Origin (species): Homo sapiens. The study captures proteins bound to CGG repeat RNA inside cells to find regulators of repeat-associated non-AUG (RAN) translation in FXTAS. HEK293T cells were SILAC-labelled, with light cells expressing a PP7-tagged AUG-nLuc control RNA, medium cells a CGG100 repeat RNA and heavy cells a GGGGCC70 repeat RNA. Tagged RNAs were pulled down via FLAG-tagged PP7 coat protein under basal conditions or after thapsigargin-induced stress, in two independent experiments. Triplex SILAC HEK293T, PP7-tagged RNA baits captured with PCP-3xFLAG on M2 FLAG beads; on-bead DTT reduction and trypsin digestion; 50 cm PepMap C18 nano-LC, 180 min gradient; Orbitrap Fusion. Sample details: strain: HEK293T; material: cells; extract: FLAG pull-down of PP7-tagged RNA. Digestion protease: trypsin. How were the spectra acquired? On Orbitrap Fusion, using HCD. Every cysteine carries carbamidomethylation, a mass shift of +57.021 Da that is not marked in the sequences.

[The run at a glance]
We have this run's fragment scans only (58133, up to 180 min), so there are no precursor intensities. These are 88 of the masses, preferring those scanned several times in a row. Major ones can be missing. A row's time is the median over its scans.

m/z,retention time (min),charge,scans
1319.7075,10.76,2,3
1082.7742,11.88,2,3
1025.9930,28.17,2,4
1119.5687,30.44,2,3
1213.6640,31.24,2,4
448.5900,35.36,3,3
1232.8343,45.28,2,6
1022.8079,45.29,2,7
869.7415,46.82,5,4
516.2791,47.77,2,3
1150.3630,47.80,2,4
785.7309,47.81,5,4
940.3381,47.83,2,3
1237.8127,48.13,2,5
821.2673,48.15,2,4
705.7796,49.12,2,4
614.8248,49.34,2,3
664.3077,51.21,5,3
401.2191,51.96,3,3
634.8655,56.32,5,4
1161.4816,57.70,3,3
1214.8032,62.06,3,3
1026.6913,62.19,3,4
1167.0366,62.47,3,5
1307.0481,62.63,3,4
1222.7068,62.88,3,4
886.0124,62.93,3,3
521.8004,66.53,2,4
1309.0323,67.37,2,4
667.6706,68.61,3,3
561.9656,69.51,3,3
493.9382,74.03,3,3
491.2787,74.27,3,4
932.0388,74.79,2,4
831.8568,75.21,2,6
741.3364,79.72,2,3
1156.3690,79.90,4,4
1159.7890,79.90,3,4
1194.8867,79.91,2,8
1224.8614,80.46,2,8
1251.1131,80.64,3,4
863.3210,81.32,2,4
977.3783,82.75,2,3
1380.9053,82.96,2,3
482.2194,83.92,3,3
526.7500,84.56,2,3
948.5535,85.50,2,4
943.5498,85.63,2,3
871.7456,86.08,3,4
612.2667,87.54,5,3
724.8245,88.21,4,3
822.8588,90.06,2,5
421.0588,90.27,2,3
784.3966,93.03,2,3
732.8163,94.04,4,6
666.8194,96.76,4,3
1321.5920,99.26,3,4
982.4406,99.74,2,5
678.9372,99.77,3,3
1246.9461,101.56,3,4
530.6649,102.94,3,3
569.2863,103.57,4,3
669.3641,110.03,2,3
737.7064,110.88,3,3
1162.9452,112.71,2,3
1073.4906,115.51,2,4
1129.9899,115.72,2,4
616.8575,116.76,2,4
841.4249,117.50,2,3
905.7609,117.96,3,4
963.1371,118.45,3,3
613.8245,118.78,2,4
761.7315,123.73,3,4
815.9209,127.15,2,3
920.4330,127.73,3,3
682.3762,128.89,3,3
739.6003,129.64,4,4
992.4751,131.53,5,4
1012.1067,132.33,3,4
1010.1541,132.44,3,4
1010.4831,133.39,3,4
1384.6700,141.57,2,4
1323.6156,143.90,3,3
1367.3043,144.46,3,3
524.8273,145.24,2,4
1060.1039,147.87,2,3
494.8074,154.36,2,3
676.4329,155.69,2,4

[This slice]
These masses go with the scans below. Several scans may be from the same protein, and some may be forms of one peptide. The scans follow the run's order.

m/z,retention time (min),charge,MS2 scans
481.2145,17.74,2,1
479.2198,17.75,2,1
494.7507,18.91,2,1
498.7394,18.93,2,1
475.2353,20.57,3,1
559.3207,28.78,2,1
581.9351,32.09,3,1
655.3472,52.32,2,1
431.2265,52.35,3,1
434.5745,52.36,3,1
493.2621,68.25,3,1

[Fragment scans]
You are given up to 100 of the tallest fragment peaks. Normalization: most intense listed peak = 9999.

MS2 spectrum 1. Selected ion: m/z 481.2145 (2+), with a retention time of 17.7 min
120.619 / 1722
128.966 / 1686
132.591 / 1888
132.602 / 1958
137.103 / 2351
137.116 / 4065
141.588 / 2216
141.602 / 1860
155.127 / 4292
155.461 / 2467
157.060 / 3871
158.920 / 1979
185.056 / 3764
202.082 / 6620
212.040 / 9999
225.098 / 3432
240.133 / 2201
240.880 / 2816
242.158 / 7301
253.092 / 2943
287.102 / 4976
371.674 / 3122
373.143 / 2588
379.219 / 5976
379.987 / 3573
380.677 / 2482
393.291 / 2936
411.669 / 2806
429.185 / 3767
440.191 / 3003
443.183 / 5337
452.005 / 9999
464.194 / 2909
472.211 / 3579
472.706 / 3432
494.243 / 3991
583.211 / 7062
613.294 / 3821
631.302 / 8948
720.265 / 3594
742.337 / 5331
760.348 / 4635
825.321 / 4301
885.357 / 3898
Labelled peaks:
y1 +K(+8)	155.13
y2 +S	242.16
y3 +H	379.22
y4 +D	494.24
y5 +H	631.30
y6 +E	760.35
y6^2	380.68
b2 +SN	202.08
b5 +EHD	583.21
b6 +H	720.27
y1-H2O	137.12
y5-H2O	613.29
y6-H2O	742.34
y6-H2O^2	371.67
y7-NH3^2	429.19
b2-NH3	185.06
parent-H2O^2	472.21
parent-NH3^2	472.71
int. HS	225.10
int. HD	253.09
Peptide: SNEHDHSK(+8) (0.99)
Protein: Peptidyl-prolyl cis-trans isomerase G (PPIG, Q13427)

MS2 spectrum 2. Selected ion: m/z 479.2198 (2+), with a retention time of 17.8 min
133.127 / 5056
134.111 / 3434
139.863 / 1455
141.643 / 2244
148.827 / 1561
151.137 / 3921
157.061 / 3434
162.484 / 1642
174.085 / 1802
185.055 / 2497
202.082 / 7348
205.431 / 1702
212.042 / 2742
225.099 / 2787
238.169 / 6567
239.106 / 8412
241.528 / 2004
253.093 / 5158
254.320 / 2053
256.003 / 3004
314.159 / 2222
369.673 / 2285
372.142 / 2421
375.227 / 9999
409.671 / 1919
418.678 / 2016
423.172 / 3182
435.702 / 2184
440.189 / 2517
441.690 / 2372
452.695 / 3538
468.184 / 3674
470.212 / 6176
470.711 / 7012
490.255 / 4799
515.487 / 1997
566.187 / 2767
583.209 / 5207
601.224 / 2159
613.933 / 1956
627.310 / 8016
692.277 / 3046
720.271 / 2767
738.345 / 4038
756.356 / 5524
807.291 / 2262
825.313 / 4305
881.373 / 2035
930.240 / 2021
Against scan 1, this peptide measures about 3.99 Da lighter. Shared peaks include scan 1's b2, b5 and b6. Shifted by that mass: scan 1's y1 to 151.14, y2 to 238.17, y3 to 375.23, y4 to 490.26, y5 to 627.31.
Labelled peaks:
y1 +K(+4)	151.14
y2 +S	238.17
y3 +H	375.23
y4 +D	490.26
y5 +H	627.31
y5^2	314.16
y6 +E	756.36
y7^2 +N	435.70
b2 +SN	202.08
b4 +EH	468.18
b5 +D	583.21
b6 +H	720.27
b7 +S	807.29
y1-H2O	133.13
y1-NH3	134.11
y6-H2O	738.35
y6-H2O^2	369.67
b2-NH3	185.06
b5-NH3	566.19
a2	174.09
a4	440.19
a6	692.28
parent-H2O^2	470.21
int. HS	225.10
int. HD	253.09
parent-H2O^2+i	470.71
Peptide: SNEHDHSK(+4) (0.99)
Protein: Peptidyl-prolyl cis-trans isomerase G (PPIG, Q13427)

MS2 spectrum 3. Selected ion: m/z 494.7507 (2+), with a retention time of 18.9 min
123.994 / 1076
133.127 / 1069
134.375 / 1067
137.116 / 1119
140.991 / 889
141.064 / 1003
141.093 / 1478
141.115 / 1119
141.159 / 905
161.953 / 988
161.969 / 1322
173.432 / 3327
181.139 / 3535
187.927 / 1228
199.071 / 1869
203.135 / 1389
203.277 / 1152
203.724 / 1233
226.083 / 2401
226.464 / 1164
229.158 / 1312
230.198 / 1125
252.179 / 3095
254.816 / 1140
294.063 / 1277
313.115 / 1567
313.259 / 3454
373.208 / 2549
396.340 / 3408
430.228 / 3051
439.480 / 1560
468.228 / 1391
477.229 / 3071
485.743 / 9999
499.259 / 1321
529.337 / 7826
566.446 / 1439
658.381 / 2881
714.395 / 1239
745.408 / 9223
Labelled peaks:
y1 +R(+6)	181.14
y2 +K(+4)	313.26
y4 +SE	529.34
y5 +E	658.38
y6 +S	745.41
y6^2	373.21
y7^2 +N	430.23
b2-H2O	226.08
b3-H2O	313.12
parent-H2O^2	485.74
Peptide: ENSESEK(+4)R(+6) (0.99)
Protein: Peptidyl-prolyl cis-trans isomerase G (PPIG, Q13427)

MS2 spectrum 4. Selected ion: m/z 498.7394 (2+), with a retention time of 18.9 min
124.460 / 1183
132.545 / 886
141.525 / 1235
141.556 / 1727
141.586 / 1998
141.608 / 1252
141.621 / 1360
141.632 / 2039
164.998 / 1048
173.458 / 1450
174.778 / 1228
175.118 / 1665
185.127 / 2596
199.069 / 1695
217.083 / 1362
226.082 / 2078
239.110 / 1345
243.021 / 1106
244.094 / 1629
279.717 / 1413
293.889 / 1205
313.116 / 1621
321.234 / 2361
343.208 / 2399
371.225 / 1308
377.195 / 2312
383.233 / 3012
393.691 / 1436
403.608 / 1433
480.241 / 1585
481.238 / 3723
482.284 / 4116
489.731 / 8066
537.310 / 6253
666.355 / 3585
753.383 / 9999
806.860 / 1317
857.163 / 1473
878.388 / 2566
Relative to scan 3, this peptide measures about 7.98 Da heavier. Shifted by that mass, divided by the ion's charge: that scan's y2 to 321.23, y4 to 537.31, y5 to 666.36, y6 to 753.38, y6^2 to 377.20.
Labelled peaks:
y1 +R(+10)	185.13
y2 +K(+8)	321.23
y4 +SE	537.31
y5 +E	666.36
y6 +S	753.38
y6^2	377.20
b2 +EN	244.09
b2-H2O	226.08
b3-H2O	313.12
parent-H2O^2	489.73
int. SE-H2O	199.07
int. SE	217.08
Peptide: ENSESEK(+8)R(+10) (0.99)
Protein: Peptidyl-prolyl cis-trans isomerase G (PPIG, Q13427)

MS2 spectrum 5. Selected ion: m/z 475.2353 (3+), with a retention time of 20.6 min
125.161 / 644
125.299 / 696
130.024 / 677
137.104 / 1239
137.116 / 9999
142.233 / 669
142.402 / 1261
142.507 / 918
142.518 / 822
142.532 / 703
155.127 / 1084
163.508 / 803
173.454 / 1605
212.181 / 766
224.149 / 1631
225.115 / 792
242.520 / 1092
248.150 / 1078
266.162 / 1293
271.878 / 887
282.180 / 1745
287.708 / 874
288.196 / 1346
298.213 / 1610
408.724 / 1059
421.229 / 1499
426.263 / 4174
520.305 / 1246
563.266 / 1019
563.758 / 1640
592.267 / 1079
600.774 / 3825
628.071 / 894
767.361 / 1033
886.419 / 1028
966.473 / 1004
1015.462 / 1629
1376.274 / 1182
Labelled peaks:
y1 +K(+8)	155.13
y3 +HE	421.23
y4 +V	520.31
y7 +NDH	886.42
y8 +E	1015.46
y10^2 +GQ	600.77
b2 +SK(+8)	224.15
y1-H2O	137.12
y2-H2O	266.16
y9-H2O^2	563.27
y9-NH3^2	563.76
y10-NH3^2	592.27
Peptide: SK(+8)GQENDHVHEK(+8) (0.99)
Protein: Peptidyl-prolyl cis-trans isomerase G (PPIG, Q13427)

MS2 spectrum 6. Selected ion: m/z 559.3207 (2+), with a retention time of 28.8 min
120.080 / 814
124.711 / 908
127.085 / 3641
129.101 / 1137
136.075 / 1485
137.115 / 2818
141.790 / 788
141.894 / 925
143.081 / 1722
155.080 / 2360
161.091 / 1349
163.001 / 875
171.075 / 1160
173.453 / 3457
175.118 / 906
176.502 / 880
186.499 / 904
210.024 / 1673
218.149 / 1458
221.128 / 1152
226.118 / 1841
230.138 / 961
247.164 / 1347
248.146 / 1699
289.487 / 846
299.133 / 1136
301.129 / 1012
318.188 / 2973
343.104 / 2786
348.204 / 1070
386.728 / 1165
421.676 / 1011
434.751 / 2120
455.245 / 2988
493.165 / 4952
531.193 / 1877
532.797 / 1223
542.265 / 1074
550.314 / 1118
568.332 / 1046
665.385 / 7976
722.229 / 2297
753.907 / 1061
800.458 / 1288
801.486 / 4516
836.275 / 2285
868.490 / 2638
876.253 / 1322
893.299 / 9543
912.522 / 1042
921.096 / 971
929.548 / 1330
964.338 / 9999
Labelled peaks:
y2 +YK(+8)	318.19
y3 +H	455.25
y4 +L	568.33
y5 +P	665.39
y6 +K(+8)	801.49
y7 +Q	929.55
b5	550.31
b7 +LH	800.46
y1-H2O	137.12
y7-NH3	912.52
b2-H2O	171.08
b3-H2O	299.13
a2	161.09
int. PLH	348.20
imm(Y)	136.08
Peptide: STQK(+8)PLHYK(+8) (0.99)
Protein: Peptidyl-prolyl cis-trans isomerase G (PPIG, Q13427)

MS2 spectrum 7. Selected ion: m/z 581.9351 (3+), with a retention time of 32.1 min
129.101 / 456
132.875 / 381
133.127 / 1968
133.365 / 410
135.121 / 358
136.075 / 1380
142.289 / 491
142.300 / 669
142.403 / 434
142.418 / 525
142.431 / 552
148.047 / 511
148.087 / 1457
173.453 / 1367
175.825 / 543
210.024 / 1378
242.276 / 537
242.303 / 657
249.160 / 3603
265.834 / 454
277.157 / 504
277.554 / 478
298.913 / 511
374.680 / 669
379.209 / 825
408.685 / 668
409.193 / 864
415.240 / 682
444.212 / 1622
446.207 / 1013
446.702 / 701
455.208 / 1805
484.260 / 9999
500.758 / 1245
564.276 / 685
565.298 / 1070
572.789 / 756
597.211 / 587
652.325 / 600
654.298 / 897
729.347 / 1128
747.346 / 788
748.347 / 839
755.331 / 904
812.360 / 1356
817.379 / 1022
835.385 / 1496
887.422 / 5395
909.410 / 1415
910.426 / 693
Labelled peaks:
y6	654.30
y7 +T	755.33
y8 +G	812.36
y9 +P	909.41
y9^2	455.21
b6	748.35
b6^2	374.68
b7 +S	835.39
y9-H2O^2	446.21
y9-NH3^2	446.70
b7-H2O	817.38
b7-H2O^2	409.19
Peptide: K(+4)FDHESSPGTDEDK(+4)SG (0.90)
Protein: Peptidyl-prolyl cis-trans isomerase G (PPIG, Q13427)

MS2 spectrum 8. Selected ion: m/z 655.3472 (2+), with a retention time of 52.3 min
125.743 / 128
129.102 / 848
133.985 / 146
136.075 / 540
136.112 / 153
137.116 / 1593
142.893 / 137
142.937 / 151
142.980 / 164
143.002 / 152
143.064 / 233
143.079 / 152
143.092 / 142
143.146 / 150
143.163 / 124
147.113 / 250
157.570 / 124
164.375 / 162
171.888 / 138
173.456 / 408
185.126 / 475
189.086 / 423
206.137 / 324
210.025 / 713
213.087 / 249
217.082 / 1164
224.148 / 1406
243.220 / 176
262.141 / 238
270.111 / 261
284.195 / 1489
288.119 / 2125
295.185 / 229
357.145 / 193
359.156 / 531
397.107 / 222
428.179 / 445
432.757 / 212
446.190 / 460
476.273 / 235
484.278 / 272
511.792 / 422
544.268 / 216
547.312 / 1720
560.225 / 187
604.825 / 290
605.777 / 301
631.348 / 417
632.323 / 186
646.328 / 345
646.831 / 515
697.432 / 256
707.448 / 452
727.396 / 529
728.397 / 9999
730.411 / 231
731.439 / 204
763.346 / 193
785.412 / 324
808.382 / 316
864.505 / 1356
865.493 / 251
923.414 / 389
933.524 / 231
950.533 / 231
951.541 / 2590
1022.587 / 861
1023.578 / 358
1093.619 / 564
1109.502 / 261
Labelled peaks:
y1 +R(+10)	185.13
y2 +V	284.20
y4 +AE	484.28
y5 +F	631.35
y6 +P	728.40
y7 +K(+8)	864.51
y7^2	432.76
y8 +S	951.54
y8^2	476.27
y9 +A	1022.59
y9^2	511.79
y10 +A	1093.62
y10^2	547.31
y11^2 +D	604.83
b2 +TD	217.08
b3 +A	288.12
b4 +A	359.16
b5 +S	446.19
y8-H2O	933.52
b3-H2O	270.11
b5-H2O	428.18
a2	189.09
parent-NH3^2	646.83
int. SK(+8)-H2O	206.14
int. SK(+8)	224.15
int. ASK(+8)	295.19
Peptide: TDAASK(+8)PFAEVR(+10) (0.99)
Protein: Peptidyl-prolyl cis-trans isomerase G (PPIG, Q13427)

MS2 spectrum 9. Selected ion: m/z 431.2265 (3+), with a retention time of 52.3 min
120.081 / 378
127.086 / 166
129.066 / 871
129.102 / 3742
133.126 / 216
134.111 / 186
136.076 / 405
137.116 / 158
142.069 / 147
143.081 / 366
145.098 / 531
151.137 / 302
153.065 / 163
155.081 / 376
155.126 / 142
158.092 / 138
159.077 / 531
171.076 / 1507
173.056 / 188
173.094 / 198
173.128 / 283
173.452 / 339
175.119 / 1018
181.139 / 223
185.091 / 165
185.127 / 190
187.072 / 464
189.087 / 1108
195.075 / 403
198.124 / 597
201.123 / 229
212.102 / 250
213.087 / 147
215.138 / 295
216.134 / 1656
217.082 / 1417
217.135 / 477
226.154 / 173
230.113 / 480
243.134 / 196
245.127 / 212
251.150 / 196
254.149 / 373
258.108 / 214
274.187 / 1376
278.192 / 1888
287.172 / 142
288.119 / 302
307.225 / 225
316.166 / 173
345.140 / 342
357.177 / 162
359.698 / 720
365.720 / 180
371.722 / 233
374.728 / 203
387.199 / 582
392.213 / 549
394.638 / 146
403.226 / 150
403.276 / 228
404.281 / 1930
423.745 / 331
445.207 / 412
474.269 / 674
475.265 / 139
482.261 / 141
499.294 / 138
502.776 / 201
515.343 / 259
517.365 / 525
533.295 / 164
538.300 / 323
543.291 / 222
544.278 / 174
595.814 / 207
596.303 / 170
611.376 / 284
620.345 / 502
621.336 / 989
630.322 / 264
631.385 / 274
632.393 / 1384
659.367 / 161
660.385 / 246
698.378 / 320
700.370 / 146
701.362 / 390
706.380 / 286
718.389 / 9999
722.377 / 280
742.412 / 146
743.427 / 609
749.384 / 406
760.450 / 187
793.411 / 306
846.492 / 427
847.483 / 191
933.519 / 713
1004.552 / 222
Relative to scan 8, this peptide measures about 18.02 Da lighter. Recurring here: that scan's b2 and b3. Moved by the same mass, divided by the ion's charge: that scan's y7^2 to 423.75, y8 to 933.52, y9 to 1004.55, y9^2 to 502.78, y10^2 to 538.30.
Labelled peaks:
y1 +R	175.12
y2 +V	274.19
y3 +E	403.23
y4 +A	474.27
y5 +F	621.34
y6 +P	718.39
y6^2	359.70
y7^2 +K	423.75
y8 +S	933.52
y9 +A	1004.55
y9^2	502.78
y10^2 +A	538.30
y11^2 +D	595.81
b2 +TD	217.08
b3 +A	288.12
y1-NH3	158.09
y6-NH3	701.36
a2	189.09
int. AAS-H2O	212.10
int. AAS	230.11
int. DAA	258.11
int. ASK	287.17
int. PFA	316.17
int. DAAS	345.14
int. PFAE	445.21
int. PFAEV	544.28
imm(F)	120.08
Peptide: TDAASKPFAEVR (0.99)
Protein: Peptidyl-prolyl cis-trans isomerase G (PPIG, Q13427)

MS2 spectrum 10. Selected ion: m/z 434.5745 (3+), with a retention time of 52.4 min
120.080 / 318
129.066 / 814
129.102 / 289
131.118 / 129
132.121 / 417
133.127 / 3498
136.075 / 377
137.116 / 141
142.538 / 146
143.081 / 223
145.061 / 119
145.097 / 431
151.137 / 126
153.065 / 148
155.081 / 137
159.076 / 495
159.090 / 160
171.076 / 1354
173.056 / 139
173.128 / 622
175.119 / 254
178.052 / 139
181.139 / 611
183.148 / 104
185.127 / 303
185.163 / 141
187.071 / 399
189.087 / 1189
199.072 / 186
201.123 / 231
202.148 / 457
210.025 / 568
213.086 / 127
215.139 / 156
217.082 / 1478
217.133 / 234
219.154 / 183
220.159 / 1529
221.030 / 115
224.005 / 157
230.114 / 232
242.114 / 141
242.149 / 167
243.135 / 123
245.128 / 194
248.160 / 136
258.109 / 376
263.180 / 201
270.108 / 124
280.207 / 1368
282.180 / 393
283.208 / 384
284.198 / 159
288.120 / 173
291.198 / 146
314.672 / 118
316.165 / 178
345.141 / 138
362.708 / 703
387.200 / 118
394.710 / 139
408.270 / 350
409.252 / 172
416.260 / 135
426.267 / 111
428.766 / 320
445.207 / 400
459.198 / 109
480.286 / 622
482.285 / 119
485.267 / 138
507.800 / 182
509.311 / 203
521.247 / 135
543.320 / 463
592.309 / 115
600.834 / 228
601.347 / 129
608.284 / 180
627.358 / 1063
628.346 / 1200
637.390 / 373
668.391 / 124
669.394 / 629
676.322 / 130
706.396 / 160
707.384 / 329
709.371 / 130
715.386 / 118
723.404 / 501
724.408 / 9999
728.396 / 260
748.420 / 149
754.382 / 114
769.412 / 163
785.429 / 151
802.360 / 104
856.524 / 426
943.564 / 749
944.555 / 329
Relative to scan 9, the neutral mass is about 10.04 Da heavier. The peaks in common include scan 9's b2 and b3. Shifted by that mass, divided by the ion's charge: scan 9's y7^2 to 428.77, y8 to 943.56, y9^2 to 507.80, y10^2 to 543.32, y11^2 to 600.83.
Labelled peaks:
y1 +R(+6)	181.14
y2 +V	280.21
y3 +E	409.25
y4 +A	480.29
y5 +F	627.36
y6 +P	724.41
y6^2	362.71
y7 +K(+4)	856.52
y7^2	428.77
y8 +S	943.56
y9^2 +A	507.80
y10^2 +A	543.32
y11^2 +D	600.83
b2 +TD	217.08
b3 +A	288.12
y2-NH3	263.18
y6-H2O	706.40
y6-NH3	707.38
b2-H2O	199.07
b3-H2O	270.11
a2	189.09
int. AA	143.08
int. AS	159.08
int. DA	187.07
int. SK(+4)-H2O	202.15
int. PF-CO	217.13
int. SK(+4)	220.16
int. AAS	230.11
int. PF	245.13
int. DAA	258.11
int. ASK(+4)	291.20
int. PFA	316.17
int. DAAS	345.14
int. PFAE	445.21
imm(F)	120.08
Peptide: TDAASK(+4)PFAEVR(+6) (0.99)
Protein: Peptidyl-prolyl cis-trans isomerase G (PPIG, Q13427)

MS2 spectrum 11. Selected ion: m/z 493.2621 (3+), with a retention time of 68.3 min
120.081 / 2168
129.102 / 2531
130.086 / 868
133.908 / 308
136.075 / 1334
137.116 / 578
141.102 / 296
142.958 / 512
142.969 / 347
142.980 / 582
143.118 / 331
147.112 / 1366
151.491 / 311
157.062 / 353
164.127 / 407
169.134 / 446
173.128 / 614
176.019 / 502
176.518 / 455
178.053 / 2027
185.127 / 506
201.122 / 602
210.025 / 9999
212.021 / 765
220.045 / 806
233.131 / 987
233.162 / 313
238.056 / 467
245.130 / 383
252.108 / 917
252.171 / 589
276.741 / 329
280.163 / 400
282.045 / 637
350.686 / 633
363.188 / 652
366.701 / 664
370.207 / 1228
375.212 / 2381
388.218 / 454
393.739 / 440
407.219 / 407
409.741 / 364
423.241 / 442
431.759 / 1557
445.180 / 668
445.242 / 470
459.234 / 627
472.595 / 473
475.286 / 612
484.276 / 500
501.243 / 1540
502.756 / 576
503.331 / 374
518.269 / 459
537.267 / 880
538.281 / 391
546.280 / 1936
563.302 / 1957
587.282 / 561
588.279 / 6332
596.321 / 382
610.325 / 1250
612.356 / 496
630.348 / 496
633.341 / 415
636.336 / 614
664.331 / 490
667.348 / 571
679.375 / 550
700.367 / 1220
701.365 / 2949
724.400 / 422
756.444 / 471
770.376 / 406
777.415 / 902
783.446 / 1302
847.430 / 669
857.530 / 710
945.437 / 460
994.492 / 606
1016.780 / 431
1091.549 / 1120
Labelled peaks:
y1 +R(+10)	185.13
y3 +AN	370.21
y4 +M	501.24
y5 +S	588.28
y6 +L	701.37
b2 +HN	252.11
b3 +K(+8)	388.22
b5 +EF	664.33
b6 +L	777.42
y9-NH3^2	537.27
b9-NH3	1091.55
b9-NH3^2	546.28
a5	636.34
imm(F)	120.08
Peptide: HNK(+8)EFLLSMANR(+10) (0.99)
Protein: Peptidyl-prolyl cis-trans isomerase G (PPIG, Q13427)

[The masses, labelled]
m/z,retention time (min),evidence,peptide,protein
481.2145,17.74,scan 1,SNEHDHSK(+8),PPIG
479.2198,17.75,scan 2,SNEHDHSK(+4),PPIG
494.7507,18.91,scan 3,ENSESEK(+4)R(+6),PPIG
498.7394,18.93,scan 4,ENSESEK(+8)R(+10),PPIG
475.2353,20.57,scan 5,SK(+8)GQENDHVHEK(+8),PPIG
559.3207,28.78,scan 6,STQK(+8)PLHYK(+8),PPIG
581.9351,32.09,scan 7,K(+4)FDHESSPGTDEDK(+4)SG,PPIG
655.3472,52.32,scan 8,TDAASK(+8)PFAEVR(+10),PPIG
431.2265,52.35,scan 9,TDAASKPFAEVR,PPIG
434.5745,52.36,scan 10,TDAASK(+4)PFAEVR(+6),PPIG
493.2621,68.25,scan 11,HNK(+8)EFLLSMANR(+10),PPIG

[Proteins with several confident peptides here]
- Scans 1, 2, 3, 4, 5, 6, 7, 8, 9, 10 and 11: 7 peptides of Peptidyl-prolyl cis-trans isomerase G (PPIG, Q13427). These scans cover residues 53-61, 104-115, 159-170, 527-534, 656-663, 725-736 and 739-754 of its 754 residues.